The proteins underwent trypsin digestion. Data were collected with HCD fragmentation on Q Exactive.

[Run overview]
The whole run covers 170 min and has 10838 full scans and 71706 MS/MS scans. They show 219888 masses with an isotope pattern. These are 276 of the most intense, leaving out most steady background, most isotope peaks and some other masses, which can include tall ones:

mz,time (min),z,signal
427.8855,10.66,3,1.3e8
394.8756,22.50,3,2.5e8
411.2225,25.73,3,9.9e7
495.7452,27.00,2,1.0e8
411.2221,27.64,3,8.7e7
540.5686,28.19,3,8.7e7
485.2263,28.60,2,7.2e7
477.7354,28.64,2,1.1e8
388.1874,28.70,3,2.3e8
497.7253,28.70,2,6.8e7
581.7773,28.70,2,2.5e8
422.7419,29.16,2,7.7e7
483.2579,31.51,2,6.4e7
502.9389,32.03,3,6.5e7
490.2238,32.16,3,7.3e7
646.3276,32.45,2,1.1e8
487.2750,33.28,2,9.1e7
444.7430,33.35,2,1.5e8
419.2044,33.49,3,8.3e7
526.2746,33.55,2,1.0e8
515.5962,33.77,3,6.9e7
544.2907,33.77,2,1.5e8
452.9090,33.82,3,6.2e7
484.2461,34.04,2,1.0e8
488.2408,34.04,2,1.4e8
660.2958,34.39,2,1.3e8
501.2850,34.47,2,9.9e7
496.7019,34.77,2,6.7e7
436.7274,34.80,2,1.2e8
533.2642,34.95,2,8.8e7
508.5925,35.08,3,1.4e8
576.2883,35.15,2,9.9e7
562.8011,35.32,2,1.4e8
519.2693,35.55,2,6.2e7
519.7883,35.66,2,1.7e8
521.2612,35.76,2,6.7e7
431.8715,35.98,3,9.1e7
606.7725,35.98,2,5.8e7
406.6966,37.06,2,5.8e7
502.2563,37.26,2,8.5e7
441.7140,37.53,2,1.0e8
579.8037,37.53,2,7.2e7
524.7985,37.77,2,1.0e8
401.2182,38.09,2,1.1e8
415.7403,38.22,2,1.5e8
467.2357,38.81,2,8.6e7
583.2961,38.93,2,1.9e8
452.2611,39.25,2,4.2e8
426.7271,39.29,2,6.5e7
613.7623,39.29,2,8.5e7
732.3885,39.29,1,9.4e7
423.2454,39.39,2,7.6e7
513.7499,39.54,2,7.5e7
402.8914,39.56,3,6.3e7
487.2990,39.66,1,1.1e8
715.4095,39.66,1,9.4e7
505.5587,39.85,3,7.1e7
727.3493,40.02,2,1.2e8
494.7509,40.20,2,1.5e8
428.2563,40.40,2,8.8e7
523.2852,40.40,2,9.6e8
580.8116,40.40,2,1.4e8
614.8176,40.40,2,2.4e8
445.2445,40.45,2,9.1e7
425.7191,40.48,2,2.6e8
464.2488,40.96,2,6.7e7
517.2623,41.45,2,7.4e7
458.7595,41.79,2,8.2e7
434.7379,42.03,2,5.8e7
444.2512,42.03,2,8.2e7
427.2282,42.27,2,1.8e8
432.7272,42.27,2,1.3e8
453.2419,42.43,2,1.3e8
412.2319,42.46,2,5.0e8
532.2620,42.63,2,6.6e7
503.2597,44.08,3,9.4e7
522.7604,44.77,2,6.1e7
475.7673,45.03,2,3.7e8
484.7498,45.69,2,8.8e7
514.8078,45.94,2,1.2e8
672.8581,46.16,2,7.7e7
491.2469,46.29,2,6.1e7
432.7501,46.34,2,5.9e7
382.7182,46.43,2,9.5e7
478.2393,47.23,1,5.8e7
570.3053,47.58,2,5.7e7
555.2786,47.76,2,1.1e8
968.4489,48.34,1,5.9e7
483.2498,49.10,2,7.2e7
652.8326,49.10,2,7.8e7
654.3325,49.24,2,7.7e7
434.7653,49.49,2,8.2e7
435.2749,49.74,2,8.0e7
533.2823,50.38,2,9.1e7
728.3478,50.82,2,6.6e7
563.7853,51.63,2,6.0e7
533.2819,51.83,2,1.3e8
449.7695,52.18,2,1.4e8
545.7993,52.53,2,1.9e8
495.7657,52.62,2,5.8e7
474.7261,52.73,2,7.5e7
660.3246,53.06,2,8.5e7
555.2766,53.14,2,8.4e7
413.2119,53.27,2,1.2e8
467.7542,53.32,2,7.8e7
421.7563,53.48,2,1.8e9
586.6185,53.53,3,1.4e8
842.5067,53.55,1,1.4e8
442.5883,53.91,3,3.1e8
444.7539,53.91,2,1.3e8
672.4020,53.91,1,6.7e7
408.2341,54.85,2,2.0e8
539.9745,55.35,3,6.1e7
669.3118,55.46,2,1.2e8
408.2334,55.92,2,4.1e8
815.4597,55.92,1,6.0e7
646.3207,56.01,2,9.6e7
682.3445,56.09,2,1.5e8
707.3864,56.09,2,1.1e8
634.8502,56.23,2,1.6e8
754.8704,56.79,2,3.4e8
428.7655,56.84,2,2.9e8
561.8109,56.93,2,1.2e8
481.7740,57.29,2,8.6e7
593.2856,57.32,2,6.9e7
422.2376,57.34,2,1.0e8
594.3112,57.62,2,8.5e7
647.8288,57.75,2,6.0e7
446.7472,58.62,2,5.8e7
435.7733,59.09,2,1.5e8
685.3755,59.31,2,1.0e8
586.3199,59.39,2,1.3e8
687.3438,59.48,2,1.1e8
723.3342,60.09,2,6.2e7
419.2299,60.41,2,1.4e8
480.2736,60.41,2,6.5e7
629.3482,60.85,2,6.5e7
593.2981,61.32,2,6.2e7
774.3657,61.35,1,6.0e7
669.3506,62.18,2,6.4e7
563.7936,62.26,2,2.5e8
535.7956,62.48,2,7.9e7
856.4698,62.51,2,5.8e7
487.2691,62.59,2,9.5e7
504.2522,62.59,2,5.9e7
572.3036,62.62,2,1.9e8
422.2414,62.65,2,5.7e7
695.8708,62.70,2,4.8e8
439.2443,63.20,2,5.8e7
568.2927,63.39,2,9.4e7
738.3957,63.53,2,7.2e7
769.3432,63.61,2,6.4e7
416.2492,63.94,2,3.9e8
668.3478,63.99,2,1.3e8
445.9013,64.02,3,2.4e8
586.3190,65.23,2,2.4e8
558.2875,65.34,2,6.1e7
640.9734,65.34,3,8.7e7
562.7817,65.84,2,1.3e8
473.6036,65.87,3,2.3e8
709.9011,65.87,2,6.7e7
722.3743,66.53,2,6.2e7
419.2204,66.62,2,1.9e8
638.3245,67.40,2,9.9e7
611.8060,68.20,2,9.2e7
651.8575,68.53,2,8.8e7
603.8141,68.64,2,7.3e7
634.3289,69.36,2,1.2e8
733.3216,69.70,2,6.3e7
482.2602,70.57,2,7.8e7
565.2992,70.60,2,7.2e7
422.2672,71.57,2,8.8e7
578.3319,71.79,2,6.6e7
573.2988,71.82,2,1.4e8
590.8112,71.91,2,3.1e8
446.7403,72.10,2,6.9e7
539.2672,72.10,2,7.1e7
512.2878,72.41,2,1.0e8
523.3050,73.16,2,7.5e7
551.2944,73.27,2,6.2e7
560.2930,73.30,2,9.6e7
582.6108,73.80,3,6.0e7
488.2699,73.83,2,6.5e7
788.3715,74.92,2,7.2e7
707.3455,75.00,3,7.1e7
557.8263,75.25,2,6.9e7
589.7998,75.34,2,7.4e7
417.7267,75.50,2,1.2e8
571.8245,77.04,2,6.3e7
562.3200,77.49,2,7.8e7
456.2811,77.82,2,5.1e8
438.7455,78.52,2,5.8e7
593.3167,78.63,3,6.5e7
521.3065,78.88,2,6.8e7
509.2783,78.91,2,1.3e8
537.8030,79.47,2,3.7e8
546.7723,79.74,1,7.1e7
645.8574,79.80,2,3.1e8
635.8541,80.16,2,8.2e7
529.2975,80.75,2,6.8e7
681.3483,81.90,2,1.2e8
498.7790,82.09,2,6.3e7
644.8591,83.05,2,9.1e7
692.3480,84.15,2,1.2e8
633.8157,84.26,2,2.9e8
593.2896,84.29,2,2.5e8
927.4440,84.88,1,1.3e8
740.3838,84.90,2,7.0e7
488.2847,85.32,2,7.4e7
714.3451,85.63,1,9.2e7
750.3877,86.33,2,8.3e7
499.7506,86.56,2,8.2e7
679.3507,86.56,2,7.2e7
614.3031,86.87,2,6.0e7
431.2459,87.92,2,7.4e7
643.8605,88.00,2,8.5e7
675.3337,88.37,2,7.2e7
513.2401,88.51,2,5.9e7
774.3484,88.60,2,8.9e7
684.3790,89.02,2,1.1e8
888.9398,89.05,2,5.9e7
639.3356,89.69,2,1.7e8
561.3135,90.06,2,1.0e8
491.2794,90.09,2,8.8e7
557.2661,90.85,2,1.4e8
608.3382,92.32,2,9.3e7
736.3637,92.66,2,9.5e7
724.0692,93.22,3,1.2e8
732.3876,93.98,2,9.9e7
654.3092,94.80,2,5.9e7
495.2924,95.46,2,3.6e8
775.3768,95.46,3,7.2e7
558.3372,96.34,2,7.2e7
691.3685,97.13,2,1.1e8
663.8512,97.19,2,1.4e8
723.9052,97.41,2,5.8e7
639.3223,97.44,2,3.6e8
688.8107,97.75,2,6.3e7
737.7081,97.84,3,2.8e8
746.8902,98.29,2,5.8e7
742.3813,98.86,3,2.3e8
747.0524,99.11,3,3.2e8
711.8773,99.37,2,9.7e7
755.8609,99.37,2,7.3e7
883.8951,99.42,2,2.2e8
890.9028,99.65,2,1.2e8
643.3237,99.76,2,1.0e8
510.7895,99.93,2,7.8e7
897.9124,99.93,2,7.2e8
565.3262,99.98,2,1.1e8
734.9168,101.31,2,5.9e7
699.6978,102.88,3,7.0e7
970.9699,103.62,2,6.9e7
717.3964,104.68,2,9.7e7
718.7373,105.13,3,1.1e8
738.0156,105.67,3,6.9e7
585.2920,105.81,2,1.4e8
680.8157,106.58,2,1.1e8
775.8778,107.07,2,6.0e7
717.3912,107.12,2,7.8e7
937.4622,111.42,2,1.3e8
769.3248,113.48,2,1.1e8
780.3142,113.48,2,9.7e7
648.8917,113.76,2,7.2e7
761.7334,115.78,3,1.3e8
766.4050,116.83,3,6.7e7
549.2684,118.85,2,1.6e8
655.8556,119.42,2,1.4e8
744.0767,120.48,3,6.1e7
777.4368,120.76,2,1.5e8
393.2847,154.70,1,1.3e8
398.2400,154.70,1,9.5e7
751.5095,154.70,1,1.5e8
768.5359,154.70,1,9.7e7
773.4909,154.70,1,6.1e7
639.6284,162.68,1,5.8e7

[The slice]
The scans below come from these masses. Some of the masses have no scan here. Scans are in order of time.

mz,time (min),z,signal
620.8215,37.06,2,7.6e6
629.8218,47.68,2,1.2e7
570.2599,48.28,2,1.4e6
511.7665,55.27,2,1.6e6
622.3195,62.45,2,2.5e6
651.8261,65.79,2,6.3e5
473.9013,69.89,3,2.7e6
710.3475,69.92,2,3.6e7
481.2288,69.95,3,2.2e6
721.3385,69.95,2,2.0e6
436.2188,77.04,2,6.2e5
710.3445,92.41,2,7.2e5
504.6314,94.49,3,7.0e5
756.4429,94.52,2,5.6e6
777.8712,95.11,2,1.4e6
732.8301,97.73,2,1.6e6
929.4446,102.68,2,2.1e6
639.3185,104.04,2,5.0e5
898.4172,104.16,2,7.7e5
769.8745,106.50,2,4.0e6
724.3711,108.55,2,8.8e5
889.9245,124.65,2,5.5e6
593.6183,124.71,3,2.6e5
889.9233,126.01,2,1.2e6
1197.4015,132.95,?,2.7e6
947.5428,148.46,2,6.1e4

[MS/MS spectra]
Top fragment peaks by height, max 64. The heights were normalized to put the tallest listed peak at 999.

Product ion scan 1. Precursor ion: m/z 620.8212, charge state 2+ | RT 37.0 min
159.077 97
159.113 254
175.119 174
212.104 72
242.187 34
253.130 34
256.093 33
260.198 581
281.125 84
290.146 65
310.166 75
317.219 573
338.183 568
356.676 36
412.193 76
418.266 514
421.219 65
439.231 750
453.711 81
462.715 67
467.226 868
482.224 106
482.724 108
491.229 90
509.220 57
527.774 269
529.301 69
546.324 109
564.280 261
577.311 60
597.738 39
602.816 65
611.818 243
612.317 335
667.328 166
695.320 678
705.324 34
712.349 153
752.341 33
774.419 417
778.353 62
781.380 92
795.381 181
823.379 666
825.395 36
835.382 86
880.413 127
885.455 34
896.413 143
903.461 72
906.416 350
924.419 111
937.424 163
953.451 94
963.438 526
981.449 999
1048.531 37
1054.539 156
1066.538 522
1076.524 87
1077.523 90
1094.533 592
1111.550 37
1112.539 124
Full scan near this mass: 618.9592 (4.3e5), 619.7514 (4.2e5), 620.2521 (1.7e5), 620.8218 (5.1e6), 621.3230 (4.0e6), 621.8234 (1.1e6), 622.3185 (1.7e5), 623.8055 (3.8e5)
Assignments: no assignments
Potential peptides: no reliable match

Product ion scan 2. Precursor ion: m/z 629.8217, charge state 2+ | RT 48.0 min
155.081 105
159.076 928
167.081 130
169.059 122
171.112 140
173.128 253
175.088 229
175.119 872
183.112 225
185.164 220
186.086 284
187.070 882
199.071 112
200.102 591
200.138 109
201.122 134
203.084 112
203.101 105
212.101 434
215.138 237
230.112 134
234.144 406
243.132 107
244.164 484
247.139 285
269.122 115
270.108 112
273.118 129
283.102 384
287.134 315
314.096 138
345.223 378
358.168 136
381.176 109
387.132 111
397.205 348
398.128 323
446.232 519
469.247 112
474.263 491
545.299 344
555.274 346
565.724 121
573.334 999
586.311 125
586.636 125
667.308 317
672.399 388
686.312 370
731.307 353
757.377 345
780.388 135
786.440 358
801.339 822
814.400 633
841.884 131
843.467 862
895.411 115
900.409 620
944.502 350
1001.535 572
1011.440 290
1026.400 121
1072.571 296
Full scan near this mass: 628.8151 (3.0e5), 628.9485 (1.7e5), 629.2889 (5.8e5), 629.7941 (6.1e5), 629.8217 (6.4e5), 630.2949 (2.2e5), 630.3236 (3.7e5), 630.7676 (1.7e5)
Assignments: 175.119: y1, 345.223: y3, 474.263: y4, 573.334: y5, 672.399: y6, 786.440: y7, 843.467: y8, 944.502: y9, 1001.535: y10, 1072.571: y11, 187.070: b2, 686.312: b8, 169.059: b2-H2O, 159.076: a2, 230.112: a3, 273.118: internal TGN, 287.134: internal AGTG
Potential peptides:
#1 GEAGTGNVVEAVR, 99%

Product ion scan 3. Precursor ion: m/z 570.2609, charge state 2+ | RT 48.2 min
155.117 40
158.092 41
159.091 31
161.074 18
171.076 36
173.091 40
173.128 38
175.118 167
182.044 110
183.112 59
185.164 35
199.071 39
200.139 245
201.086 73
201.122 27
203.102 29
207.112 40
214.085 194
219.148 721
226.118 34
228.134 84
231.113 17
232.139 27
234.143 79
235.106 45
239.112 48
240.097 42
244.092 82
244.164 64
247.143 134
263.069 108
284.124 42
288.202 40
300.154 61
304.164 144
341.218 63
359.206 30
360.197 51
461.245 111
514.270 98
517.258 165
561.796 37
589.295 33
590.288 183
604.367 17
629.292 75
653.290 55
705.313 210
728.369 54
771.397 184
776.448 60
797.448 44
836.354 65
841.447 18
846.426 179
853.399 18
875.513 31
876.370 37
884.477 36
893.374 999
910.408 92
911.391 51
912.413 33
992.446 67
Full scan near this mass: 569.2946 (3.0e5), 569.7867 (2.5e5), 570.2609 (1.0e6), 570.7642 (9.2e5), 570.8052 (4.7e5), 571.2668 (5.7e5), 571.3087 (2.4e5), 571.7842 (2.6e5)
Assignments: 175.118: y1, 360.197: y3, 461.245: y4, 590.288: y5, 705.313: y6, 836.354: y7, 893.374: y8, 992.446: y9, 247.143: b2, 304.164: b3, 158.092: y1-NH3, 219.148: a2
Potential peptides:
#1 FVGMDETGQR, 99%

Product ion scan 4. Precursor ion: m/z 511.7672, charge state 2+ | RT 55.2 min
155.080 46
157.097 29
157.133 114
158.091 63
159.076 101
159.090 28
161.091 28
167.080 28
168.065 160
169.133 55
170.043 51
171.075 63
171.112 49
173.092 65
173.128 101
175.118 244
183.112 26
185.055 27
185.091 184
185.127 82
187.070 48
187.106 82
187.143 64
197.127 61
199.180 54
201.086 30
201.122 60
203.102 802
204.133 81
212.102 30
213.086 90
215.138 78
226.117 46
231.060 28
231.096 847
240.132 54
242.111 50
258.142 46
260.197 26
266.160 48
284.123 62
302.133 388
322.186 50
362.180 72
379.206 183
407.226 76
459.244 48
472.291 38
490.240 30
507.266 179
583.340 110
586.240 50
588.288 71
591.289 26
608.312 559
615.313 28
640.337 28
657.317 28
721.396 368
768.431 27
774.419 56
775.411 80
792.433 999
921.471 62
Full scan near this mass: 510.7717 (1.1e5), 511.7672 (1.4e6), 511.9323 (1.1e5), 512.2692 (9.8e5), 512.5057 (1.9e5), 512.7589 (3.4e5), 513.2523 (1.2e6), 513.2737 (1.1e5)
Assignments: 175.118: y1, 322.186: y2, 379.206: y3, 507.266: y4, 608.312: y5, 721.396: y6, 792.433: y7, 921.471: y8, 231.096: b2, 302.133: b3, 158.091: y1-NH3, 362.180: y3-NH3, 490.240: y4-NH3, 591.289: y5-NH3, 774.419: y7-H2O, 775.411: y7-NH3, 213.086: b2-H2O, 284.123: b3-H2O, 203.102: a2, 157.133: internal AL-CO, 173.092: internal EA-CO, 185.127: internal AL, 187.143: internal LT-CO, 197.127: internal LT-H2O, 201.086: internal EA, 215.138: internal LT
Potential peptides:
#1 TEALTQGFR, 99%

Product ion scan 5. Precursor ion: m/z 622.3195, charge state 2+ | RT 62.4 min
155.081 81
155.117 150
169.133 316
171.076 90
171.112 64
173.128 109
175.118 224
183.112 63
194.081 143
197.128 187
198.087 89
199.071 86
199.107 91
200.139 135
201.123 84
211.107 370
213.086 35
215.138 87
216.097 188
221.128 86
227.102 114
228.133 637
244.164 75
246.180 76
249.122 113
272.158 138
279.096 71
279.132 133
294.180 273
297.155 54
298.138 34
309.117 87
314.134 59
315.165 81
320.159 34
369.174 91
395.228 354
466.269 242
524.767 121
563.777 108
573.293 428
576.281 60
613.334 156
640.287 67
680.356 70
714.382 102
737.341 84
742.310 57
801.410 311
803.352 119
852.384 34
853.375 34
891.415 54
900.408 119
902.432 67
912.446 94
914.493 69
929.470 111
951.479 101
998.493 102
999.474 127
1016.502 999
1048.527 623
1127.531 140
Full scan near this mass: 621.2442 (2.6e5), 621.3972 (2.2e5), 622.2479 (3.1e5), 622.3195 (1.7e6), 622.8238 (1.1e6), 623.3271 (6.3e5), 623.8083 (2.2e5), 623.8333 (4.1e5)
Assignments: 294.180: y2, 395.228: y3, 466.269: y4, 613.334: y5, 714.382: y6, 801.410: y7, 929.470: y8, 1016.502: y9, 228.133: b2, 315.165: b3, 912.446: y8-NH3, 998.493: y9-H2O, 999.474: y9-NH3, 1127.531: y10-NH3, 563.777: y10-H2O++, 211.107: b2-NH3, 297.155: b3-H2O, 298.138: b3-NH3, 200.139: a2, 198.087: internal QS-H2O, 216.097: internal QS, 221.128: internal TF-CO, 249.122: internal TF, 320.159: internal TFA
Potential peptides:
#1 VQSQSTFATFK, 99%

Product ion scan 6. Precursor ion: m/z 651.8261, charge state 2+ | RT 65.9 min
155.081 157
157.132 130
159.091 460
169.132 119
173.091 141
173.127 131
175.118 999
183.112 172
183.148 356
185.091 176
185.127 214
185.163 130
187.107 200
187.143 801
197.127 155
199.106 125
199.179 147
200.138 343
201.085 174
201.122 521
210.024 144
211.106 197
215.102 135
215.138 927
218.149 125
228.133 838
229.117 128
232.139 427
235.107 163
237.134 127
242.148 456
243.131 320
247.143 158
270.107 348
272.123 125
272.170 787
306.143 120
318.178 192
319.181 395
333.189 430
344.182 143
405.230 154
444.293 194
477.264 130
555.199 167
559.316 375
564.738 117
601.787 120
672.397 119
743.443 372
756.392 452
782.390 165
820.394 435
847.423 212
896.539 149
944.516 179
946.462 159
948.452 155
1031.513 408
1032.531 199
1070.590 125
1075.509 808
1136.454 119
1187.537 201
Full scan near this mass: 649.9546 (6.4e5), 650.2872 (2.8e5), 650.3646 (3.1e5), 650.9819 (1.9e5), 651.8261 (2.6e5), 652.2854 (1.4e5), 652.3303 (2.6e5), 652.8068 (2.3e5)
Assignments: 175.118: y1, 232.139: y2, 444.293: y4, 559.316: y5, 672.397: y6, 946.462: y8, 1075.509: y9, 228.133: b2, 211.106: b2-NH3, 200.138: a2
Potential peptides:
#1 VQENC[Carbamidomethyl]IDLVGR, 95%

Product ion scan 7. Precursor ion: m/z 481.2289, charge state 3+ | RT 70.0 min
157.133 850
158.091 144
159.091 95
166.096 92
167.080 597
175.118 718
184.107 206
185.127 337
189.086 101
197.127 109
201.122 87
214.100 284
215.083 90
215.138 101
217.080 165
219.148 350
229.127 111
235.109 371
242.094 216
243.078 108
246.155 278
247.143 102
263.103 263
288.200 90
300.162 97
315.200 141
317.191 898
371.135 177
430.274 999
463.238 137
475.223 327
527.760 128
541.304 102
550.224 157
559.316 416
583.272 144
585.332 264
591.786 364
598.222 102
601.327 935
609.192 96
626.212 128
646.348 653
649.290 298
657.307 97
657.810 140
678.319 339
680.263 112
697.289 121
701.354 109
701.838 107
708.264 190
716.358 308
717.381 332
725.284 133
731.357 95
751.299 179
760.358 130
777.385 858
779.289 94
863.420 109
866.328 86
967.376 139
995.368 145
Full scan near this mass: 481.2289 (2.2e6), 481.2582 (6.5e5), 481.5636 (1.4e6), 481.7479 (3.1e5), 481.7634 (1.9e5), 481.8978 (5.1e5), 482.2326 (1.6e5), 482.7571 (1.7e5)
Assignments: 175.118: y1, 246.155: y2, 317.191: y3, 430.274: y4, 559.316: y5, 646.348: y6, 717.381: y7, 527.760: y10++, 591.786: y11++, 657.307: y12++, 626.212: b5, 725.284: b6, 158.091: y1-NH3, 229.127: y2-NH3, 300.162: y3-NH3, 541.304: y5-H2O, 583.272: y11-NH3++, 242.094: b2-H2O, 243.078: b2-NH3, 371.135: b3-NH3, 609.192: b5-NH3, 708.264: b6-NH3, 779.289: b7-NH3, 866.328: b8-NH3, 995.368: b9-NH3, 598.222: a5, 697.289: a6, 475.223: precursor-H2O+++, 157.133: internal LA-CO, 185.127: internal LA, 189.086: internal SE-CO, 217.080: internal SE, 657.810: y12++ M+1
Potential peptides:
#1 QMQESVASELAAR, carrying a sodium ion in place of a proton (+21.982 Da) at an undetermined site, 90%

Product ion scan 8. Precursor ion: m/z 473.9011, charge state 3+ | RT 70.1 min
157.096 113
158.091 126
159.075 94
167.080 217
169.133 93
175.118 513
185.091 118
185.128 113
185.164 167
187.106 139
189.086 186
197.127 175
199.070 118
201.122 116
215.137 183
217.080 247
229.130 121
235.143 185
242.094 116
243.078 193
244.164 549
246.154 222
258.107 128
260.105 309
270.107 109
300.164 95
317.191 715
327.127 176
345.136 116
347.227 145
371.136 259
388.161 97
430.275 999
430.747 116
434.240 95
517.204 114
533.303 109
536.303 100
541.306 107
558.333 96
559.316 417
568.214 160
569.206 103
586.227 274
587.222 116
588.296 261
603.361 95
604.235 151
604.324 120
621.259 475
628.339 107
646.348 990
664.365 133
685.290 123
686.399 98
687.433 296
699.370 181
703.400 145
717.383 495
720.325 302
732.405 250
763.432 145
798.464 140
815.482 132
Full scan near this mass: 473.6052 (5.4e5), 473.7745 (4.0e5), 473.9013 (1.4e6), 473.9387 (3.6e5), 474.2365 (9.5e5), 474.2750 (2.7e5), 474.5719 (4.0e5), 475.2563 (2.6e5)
Compared with scan 7, the neutral mass is about 21.98 Da lighter. Recurring here: that scan's y1, y2, y3, y4, y5, y6 and y7. Moved by the same mass: that scan's b5 to 604.235.
Assignments: 175.118: y1, 246.154: y2, 317.191: y3, 430.275: y4, 559.316: y5, 646.348: y6, 717.383: y7, 260.105: b2, 388.161: b3, 517.204: b4, 604.235: b5, 158.091: y1-NH3, 229.130: y2-NH3, 300.164: y3-NH3, 541.306: y5-H2O, 628.339: y6-H2O, 699.370: y7-H2O, 242.094: b2-H2O, 243.078: b2-NH3, 371.136: b3-NH3, 586.227: b5-H2O, 685.290: b6-H2O, 159.075: internal AS, 185.128: internal LA, 187.106: internal SV, 189.086: internal ES-CO, 199.070: internal ES-H2O, 217.080: internal ES, 258.107: internal QE, 327.127: internal QES-H2O, 345.136: internal QES
Potential peptides:
#1 QMQESVASELAAR, 99%

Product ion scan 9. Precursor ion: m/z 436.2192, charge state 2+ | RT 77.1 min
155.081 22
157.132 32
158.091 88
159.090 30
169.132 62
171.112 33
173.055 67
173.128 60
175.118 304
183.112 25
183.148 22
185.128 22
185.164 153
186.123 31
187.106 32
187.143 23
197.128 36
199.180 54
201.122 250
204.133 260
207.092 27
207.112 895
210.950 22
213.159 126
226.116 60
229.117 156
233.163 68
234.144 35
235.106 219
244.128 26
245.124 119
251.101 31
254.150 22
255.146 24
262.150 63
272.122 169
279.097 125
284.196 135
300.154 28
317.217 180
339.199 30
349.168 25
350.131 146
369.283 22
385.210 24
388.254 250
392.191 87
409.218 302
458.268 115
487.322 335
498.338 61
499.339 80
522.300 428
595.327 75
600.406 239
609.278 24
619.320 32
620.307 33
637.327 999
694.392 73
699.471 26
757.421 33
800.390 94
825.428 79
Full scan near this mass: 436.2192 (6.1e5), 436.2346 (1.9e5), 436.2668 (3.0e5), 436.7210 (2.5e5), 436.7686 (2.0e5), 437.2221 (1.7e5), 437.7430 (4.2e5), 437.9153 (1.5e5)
Assignments: 175.118: y1, 262.150: y2, 409.218: y3, 522.300: y4, 637.327: y5, 800.390: y6, 235.106: b2, 350.131: b3, 158.091: y1-NH3, 245.124: y2-NH3, 392.191: y3-NH3, 619.320: y5-H2O, 207.112: a2, 201.122: internal DI-CO, 229.117: internal DI, 251.101: internal YD-CO, 279.097: internal YD
Potential peptides:
#1 AYDIFSR, 95%

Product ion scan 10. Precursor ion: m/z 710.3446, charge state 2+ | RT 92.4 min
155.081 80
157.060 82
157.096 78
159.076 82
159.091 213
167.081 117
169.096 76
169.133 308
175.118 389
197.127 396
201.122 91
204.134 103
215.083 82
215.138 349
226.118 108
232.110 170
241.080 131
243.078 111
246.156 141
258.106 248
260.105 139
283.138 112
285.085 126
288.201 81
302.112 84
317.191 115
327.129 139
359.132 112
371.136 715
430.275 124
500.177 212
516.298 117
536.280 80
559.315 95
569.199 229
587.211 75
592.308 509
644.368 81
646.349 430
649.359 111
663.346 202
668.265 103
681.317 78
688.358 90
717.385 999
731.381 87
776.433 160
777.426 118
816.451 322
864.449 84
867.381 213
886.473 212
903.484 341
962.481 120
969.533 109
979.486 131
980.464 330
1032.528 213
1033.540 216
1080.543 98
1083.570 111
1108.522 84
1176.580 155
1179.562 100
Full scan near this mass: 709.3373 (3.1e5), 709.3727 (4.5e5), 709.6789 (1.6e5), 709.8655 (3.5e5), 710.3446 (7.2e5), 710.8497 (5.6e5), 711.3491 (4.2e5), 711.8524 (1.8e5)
Same neutral mass as scan 8, at another charge, but 22 min later. Shared peaks include that scan's b2, y1, y2, y3, y4, y5, y6 and y7.
Assignments: 175.118: y1, 246.156: y2, 317.191: y3, 430.275: y4, 559.315: y5, 646.349: y6, 717.385: y7, 816.451: y8, 903.484: y9, 1032.528: y10, 260.105: b2, 243.078: b2-NH3, 371.136: b3-NH3, 500.177: b4-NH3, 587.211: b5-NH3, 232.110: a2, 159.076: internal AS, 258.106: internal QE, 1033.540: y10 M+1
Potential peptides:
#1 QMQESVASELAAR, 90%

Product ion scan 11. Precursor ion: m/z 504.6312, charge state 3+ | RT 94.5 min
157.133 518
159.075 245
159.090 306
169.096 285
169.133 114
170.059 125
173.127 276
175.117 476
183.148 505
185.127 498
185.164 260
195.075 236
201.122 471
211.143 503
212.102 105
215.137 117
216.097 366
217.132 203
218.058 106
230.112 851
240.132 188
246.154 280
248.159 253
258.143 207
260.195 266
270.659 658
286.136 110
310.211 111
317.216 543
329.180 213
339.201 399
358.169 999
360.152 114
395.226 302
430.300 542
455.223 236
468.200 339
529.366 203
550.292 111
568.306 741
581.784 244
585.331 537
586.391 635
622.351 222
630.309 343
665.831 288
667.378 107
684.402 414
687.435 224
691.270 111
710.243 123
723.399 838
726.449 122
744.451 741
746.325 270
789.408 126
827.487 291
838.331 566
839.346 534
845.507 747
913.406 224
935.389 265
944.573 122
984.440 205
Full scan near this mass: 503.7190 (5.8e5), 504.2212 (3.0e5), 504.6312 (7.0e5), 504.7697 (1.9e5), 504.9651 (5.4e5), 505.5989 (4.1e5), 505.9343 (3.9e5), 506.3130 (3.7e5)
Assignments: 260.195: y2, 317.216: y3, 430.300: y4, 529.366: y5, 586.391: y6, 687.435: y7, 744.451: y8, 845.507: y9, 944.573: y10, 230.112: b2, 358.169: b3, 455.223: b4, 568.306: b5, 667.378: b6, 726.449: y8-H2O, 827.487: y9-H2O, 212.102: b2-H2O, 550.292: b5-H2O, 216.097: internal GTG, 240.132: internal VTG-H2O, 258.143: internal VTG, 310.211: internal PIV, 339.201: internal QPI
Potential peptides:
#1 TQQPIVTGTGVLGIK, 99%

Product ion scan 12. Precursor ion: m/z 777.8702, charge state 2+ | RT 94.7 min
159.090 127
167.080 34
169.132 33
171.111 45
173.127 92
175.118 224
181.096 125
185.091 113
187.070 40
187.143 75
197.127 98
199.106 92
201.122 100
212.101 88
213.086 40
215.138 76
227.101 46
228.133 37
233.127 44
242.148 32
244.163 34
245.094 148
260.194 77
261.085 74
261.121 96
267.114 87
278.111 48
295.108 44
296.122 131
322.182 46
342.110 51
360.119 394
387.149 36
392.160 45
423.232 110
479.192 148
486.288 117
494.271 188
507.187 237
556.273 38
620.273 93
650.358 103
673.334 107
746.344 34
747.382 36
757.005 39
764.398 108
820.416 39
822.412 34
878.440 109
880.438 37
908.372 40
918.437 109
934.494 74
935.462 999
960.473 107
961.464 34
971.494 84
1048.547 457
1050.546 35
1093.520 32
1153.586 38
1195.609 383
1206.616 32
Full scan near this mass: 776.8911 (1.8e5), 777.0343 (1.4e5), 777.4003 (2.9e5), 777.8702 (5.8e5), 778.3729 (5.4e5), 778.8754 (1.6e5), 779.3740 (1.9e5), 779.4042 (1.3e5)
Assignments: 175.118: y1, 322.182: y2, 423.232: y3, 494.271: y4, 650.358: y6, 764.398: y7, 878.440: y8, 935.462: y9, 1048.547: y10, 1195.609: y11, 213.086: b2, 360.119: b3, 507.187: b4, 620.273: b5, 918.437: y9-NH3, 296.122: b3-CH4SO, 342.110: b3-H2O, 556.273: b5-CH4SO, 185.091: a2, 479.192: a4, 171.111: internal LG, 228.133: internal GVA, 245.094: internal PM[Oxidation], 267.114: internal M[Oxidation]F-CO, 295.108: internal M[Oxidation]F, 392.160: internal PM[Oxidation]F
Potential peptides:
#1 DPM[Oxidation]FLGNNGVATFR, 99%

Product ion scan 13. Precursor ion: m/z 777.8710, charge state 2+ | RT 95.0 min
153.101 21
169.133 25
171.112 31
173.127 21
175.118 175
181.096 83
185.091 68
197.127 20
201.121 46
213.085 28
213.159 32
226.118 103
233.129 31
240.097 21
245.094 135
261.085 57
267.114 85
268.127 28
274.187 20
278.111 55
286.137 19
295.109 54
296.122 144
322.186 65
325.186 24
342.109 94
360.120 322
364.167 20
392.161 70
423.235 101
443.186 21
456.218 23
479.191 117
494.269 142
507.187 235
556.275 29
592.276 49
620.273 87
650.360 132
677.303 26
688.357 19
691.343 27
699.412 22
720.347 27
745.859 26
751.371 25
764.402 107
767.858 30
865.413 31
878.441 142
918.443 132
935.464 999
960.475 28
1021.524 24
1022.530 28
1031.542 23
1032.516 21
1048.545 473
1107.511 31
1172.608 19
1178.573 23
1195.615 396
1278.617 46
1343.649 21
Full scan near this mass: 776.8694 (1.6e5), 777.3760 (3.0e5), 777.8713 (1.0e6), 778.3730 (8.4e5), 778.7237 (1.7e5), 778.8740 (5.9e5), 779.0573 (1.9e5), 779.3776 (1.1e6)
Same precursor as scan 12 and at about the same time. Recurring here: that scan's y3, y4, y6, y7, y8, y9, y10 and y11.
Assignments: 175.118: y1, 322.186: y2, 423.235: y3, 494.269: y4, 650.360: y6, 764.402: y7, 878.441: y8, 935.464: y9, 1048.545: y10, 1195.615: y11, 720.347: y13++, 213.085: b2, 360.120: b3, 507.187: b4, 620.273: b5, 918.443: y9-NH3, 688.357: y13-CH4SO++, 296.122: b3-CH4SO, 342.109: b3-H2O, 443.186: b4-CH4SO, 556.275: b5-CH4SO, 185.091: a2, 479.191: a4, 592.276: a5, 171.112: internal LG, 245.094: internal PM[Oxidation], 267.114: internal M[Oxidation]F-CO, 295.109: internal M[Oxidation]F, 392.161: internal PM[Oxidation]F
Potential peptides:
#1 DPM[Oxidation]FLGNNGVATFR, 99%

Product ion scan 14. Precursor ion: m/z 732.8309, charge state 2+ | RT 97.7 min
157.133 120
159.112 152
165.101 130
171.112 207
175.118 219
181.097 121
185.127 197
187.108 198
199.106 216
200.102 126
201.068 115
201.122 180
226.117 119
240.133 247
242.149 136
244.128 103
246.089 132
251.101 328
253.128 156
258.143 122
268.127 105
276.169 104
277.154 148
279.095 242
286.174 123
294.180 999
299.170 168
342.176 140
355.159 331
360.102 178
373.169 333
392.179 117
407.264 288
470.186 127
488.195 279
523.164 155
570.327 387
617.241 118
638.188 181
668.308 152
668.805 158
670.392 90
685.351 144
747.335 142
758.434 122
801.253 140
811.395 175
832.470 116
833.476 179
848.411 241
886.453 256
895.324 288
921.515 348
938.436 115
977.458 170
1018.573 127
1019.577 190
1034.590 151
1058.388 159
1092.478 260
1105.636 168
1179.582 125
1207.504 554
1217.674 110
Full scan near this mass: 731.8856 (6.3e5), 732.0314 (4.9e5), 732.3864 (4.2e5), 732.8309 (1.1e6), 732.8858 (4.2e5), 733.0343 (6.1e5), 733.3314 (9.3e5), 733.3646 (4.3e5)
Assignments: 294.180: y2, 407.264: y3, 570.327: y4, 685.351: y5, 848.411: y6, 977.458: y7, 1092.478: y8, 1207.504: y9, 668.308: y10++, 258.143: b2, 373.169: b3, 488.195: b4, 617.241: b5, 895.324: b7, 1058.388: b8, 276.169: y2-H2O, 277.154: y2-NH3, 240.133: b2-H2O, 355.159: b3-H2O, 470.186: b4-H2O, 244.128: internal KD, 251.101: internal YD-CO, 279.095: internal YD, 360.102: internal DDE, 392.179: internal DYL, 523.164: internal DDEY, 668.805: y10++ M+1
Potential peptides:
#1 [Acetyl]-SKDDEYDYLFK, 99%

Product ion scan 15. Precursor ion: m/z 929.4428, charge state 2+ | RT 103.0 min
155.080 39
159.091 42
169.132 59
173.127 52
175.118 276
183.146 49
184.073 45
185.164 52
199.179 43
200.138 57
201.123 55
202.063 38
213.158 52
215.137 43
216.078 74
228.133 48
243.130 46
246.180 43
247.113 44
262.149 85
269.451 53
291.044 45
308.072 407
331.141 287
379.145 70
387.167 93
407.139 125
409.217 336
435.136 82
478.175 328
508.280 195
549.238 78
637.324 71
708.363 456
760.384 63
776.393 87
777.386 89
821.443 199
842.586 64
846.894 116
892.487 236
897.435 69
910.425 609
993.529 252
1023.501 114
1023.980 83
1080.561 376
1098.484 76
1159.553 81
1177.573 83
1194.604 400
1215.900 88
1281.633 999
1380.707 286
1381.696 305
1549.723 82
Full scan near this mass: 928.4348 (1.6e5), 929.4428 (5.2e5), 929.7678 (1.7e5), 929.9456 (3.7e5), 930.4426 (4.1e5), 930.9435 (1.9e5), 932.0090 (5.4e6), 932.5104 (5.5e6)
Assignments: no assignments
Potential peptides: no confident match

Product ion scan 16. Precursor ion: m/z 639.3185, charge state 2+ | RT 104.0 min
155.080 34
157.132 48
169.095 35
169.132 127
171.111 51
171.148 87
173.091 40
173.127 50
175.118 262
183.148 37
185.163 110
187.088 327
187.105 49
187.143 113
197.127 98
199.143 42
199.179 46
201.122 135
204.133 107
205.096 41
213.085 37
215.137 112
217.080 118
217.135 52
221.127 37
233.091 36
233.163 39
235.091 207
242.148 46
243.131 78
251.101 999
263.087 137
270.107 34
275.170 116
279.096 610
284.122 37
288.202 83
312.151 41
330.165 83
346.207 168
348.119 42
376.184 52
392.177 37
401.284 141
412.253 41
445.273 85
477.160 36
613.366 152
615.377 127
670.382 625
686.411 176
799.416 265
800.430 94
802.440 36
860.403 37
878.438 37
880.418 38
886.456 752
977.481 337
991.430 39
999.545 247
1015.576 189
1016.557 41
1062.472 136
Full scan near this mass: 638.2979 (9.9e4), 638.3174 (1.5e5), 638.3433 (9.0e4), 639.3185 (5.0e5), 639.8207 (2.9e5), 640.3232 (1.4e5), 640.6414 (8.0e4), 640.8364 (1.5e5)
Assignments: 175.118: y1, 288.202: y2, 401.284: y3, 613.366: y5, 670.382: y6, 799.416: y7, 886.456: y8, 999.545: y9, 279.096: b2, 392.177: b3, 251.101: a2, 155.080: internal GP, 173.127: internal LS-CO, 201.122: internal LS, 213.085: internal PD, 217.080: internal SQ[Deamidated], 270.107: internal GPD, 284.122: internal Q[Deamidated]GP, 312.151: internal LSQ[Deamidated]-H2O, 330.165: internal LSQ[Deamidated]
Potential peptides:
#1 DYLSQ[Deamidated]GPDILR, 99%

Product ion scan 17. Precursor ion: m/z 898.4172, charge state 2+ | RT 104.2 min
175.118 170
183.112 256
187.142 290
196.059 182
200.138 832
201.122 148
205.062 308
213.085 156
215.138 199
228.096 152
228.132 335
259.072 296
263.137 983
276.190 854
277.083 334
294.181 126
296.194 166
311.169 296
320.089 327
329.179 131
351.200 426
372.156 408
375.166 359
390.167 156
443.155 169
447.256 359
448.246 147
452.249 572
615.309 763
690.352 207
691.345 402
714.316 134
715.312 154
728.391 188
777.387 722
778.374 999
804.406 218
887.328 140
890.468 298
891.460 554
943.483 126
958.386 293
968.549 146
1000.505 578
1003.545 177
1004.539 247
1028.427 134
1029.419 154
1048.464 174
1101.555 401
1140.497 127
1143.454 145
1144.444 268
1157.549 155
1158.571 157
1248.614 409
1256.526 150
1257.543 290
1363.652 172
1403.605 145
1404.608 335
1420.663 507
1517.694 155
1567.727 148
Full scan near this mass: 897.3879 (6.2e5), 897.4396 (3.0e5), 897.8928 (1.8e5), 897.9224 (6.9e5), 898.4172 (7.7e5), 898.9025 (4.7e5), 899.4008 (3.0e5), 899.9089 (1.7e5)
Assignments: 294.181: y2, 351.200: y3, 452.249: y4, 615.309: y5, 728.391: y6, 943.483: y8, 1000.505: y9, 1101.555: y10, 1248.614: y11, 1363.652: y12, 1420.663: y13, 1567.727: y14, 228.132: b2, 375.166: b3, 311.169: b3-CH4SO, 200.138: a2, 320.089: internal M[Oxidation]GD, 329.179: internal NTI
Potential peptides:
#1 NLM[Oxidation]GDFTGNTIYTGFK selected as M+1, 90%

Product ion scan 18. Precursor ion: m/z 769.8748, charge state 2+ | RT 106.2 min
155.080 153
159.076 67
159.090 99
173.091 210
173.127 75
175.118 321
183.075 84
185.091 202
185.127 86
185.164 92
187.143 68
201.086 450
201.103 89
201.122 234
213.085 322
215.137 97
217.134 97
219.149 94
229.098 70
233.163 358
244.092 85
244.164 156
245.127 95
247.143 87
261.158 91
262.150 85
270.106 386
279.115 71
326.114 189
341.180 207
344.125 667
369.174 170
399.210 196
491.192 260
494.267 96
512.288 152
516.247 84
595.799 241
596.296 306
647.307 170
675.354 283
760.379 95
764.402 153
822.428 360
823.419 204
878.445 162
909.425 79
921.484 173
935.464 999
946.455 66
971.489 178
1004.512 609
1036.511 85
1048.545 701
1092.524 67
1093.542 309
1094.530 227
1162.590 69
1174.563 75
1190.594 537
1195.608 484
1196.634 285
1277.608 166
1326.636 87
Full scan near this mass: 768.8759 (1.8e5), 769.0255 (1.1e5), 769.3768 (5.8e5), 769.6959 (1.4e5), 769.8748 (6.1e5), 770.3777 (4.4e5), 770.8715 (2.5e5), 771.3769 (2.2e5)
Compared with scan 12, this peptide measures about 15.99 Da lighter. The peaks in common include that scan's b2, y1, y4, y7, y8, y9, y10 and y11. Moved by the same mass: that scan's b3 to 344.125, b4 to 491.192.
Assignments: 175.118: y1, 494.267: y4, 764.402: y7, 878.445: y8, 935.464: y9, 1048.545: y10, 1195.608: y11, 213.085: b2, 344.125: b3, 491.192: b4, 326.114: b3-H2O, 185.091: a2
Potential peptides:
#1 DPMFLGNNGVATFR, 99%

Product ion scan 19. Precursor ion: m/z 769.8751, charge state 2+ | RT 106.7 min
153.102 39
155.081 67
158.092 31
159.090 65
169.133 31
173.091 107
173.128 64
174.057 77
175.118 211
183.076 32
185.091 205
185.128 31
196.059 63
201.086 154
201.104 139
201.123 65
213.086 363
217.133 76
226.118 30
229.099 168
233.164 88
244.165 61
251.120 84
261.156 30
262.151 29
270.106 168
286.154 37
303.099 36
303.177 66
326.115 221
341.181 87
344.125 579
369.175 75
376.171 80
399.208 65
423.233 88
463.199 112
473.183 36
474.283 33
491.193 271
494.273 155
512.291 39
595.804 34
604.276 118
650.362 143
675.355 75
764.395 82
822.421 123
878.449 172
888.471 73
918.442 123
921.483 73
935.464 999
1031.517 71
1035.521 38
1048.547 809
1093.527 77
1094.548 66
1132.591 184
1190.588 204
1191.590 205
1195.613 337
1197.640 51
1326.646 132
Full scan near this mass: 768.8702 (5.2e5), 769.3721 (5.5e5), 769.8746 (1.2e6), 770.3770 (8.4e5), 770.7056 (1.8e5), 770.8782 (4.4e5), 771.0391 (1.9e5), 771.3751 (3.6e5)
The same precursor as scan 18. Shared peaks include that scan's b4, y1, y4, y7, y8, y9, y10 and y11.
Assignments: 175.118: y1, 423.233: y3, 494.273: y4, 650.362: y6, 764.395: y7, 878.449: y8, 935.464: y9, 1048.547: y10, 1195.613: y11, 1326.646: y12, 213.086: b2, 344.125: b3, 491.193: b4, 604.276: b5, 158.092: y1-NH3, 918.442: y9-NH3, 1031.517: y10-NH3, 326.115: b3-H2O, 473.183: b4-H2O, 185.091: a2, 463.199: a4, 155.081: internal AT-H2O, 173.091: internal AT, 201.104: internal PM-CO, 229.099: internal PM, 233.164: internal FL-CO, 261.156: internal FL
Potential peptides:
#1 DPMFLGNNGVATFR, 99%

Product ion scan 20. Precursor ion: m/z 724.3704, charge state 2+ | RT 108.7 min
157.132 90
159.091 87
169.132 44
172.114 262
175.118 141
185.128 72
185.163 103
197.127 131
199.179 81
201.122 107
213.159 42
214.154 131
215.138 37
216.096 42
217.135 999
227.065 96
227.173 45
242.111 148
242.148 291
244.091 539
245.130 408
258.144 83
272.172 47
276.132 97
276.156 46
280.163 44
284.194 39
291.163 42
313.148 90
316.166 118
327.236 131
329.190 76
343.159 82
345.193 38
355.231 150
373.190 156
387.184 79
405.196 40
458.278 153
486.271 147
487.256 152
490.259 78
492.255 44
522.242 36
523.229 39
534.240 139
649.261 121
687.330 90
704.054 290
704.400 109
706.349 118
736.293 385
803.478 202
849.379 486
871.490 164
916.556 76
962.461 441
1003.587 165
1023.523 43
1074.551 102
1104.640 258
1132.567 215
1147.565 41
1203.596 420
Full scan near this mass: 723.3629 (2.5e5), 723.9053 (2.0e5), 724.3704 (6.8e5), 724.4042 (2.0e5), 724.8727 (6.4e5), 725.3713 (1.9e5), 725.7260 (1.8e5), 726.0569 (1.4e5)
Assignments: no assignments
Potential peptides: unassigned

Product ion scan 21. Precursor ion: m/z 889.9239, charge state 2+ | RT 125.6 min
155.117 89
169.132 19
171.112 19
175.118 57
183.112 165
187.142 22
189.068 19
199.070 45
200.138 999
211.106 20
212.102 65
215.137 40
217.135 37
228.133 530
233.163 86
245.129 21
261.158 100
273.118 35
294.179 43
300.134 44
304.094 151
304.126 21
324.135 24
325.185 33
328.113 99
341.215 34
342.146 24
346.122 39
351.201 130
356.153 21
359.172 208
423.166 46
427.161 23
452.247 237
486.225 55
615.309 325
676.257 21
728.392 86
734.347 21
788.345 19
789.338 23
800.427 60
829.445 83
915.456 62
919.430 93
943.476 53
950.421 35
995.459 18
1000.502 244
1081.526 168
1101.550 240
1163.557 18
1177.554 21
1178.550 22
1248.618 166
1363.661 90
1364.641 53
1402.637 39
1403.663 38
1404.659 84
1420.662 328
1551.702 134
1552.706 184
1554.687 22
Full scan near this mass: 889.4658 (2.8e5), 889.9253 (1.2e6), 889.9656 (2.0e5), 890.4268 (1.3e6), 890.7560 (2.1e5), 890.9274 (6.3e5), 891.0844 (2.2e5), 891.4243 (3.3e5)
Assignments: 294.179: y2, 351.201: y3, 452.247: y4, 615.309: y5, 728.392: y6, 829.445: y7, 943.476: y8, 1000.502: y9, 1101.550: y10, 1248.618: y11, 1420.662: y13, 1551.702: y14, 228.133: b2, 359.172: b3, 211.106: b2-NH3, 342.146: b3-NH3, 200.138: a2, 187.142: internal TI-CO, 189.068: internal MG, 215.137: internal TI, 217.135: internal LM-CO, 245.129: internal LM, 273.118: internal TGN, 304.094: internal MGD, 1552.706: y14 M+1
Potential peptides:
#1 NLMGDFTGNTIYTGFK, 99%

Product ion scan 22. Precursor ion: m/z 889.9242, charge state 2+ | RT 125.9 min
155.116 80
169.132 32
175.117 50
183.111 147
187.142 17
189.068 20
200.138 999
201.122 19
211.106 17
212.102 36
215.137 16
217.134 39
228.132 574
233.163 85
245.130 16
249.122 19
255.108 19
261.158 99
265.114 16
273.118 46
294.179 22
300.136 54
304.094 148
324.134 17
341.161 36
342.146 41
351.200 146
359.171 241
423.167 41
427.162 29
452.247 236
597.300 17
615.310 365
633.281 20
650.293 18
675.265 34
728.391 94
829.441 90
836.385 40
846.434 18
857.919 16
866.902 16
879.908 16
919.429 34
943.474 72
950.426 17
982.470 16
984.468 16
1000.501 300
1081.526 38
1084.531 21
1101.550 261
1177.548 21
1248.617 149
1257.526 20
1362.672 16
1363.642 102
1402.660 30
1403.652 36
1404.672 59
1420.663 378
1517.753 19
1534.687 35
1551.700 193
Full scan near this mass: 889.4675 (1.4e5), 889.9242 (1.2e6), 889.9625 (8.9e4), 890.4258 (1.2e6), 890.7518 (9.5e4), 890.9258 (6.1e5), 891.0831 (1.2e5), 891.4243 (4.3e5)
The same precursor as scan 21 and at about the same time. Shared peaks include scan 21's y6, y7, y8, y9, y10, y11, y13 and y14.
Assignments: 294.179: y2, 351.200: y3, 452.247: y4, 615.310: y5, 728.391: y6, 829.441: y7, 943.474: y8, 1000.501: y9, 1101.550: y10, 1248.617: y11, 1363.642: y12, 1420.663: y13, 1551.700: y14, 228.132: b2, 359.171: b3, 597.300: y5-H2O, 1084.531: y10-NH3, 1402.660: y13-H2O, 1534.687: y14-NH3, 211.106: b2-NH3, 341.161: b3-H2O, 342.146: b3-NH3, 200.138: a2, 187.142: internal TI-CO, 189.068: internal MG, 215.137: internal TI, 217.134: internal LM-CO, 245.130: internal LM, 249.122: internal FT, 255.108: internal TGN-H2O, 265.114: internal YT, 273.118: internal TGN, 304.094: internal MGD, 1403.652: y13-H2O M+1
Potential peptides:
#1 NLMGDFTGNTIYTGFK, 99%

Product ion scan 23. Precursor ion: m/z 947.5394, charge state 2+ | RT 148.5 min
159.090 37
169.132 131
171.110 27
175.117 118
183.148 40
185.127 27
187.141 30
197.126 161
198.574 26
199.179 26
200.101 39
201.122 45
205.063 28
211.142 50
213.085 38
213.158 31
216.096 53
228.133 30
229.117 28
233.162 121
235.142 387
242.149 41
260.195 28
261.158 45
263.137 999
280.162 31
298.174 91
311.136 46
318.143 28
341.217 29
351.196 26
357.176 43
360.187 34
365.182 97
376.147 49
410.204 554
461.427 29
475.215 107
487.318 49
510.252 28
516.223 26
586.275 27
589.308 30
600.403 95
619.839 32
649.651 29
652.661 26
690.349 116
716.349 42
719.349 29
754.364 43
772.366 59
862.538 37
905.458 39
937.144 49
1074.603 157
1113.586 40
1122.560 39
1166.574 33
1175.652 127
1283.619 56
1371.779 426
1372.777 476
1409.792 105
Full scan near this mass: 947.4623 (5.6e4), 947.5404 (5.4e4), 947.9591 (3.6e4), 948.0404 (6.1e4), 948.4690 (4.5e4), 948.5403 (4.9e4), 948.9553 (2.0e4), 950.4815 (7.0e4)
Assignments: 260.195: y2, 487.318: y4, 600.403: y5, 862.538: y7, 1074.603: y9, 1175.652: y10, 1371.779: y12, 263.137: b2, 410.204: b3, 235.142: a2, 169.132: internal PV-CO, 183.148: internal LP-CO, 197.126: internal PV, 201.122: internal VT, 211.142: internal LP, 213.085: internal PD, 213.158: internal VI, 228.133: internal QV, 233.162: internal FL-CO, 242.149: internal IQ, 261.158: internal FL, 280.162: internal PVT-H2O, 298.174: internal PVT, 311.136: internal YF, 341.217: internal VIQ, 376.147: internal PDY, 475.215: internal PDYV, 510.252: internal PVTPD, 1372.777: y12 M+1
Potential peptides:
#1 VYFLPVTPDYVIQVLK, 99%

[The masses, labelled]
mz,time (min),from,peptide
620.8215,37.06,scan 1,unassigned
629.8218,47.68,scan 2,GEAGTGNVVEAVR
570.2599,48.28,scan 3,FVGMDETGQR
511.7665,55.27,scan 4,TEALTQGFR
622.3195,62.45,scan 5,VQSQSTFATFK
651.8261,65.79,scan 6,VQENC[Carbamidomethyl]IDLVGR
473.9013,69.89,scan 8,QMQESVASELAAR
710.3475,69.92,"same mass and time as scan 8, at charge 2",QMQESVASELAAR
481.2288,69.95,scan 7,"QMQESVASELAAR and a sodium ion in place of a proton (+21.982 Da), position not fixed by the fragments"
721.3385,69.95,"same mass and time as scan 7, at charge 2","QMQESVASELAAR and a sodium ion in place of a proton (+21.982 Da), position not fixed by the fragments"
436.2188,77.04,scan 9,AYDIFSR
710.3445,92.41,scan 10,QMQESVASELAAR
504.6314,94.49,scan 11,TQQPIVTGTGVLGIK
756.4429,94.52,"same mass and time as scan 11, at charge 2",TQQPIVTGTGVLGIK
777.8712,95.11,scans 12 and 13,DPM[Oxidation]FLGNNGVATFR
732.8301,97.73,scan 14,[Acetyl]-SKDDEYDYLFK
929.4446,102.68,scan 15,unassigned
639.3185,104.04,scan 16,DYLSQ[Deamidated]GPDILR
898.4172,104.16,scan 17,NLM[Oxidation]GDFTGNTIYTGFK selected as M+1
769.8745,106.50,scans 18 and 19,DPMFLGNNGVATFR
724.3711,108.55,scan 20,unassigned
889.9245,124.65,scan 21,NLMGDFTGNTIYTGFK
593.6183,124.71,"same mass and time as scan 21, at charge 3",NLMGDFTGNTIYTGFK
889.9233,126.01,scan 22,NLMGDFTGNTIYTGFK
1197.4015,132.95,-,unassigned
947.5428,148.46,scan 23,VYFLPVTPDYVIQVLK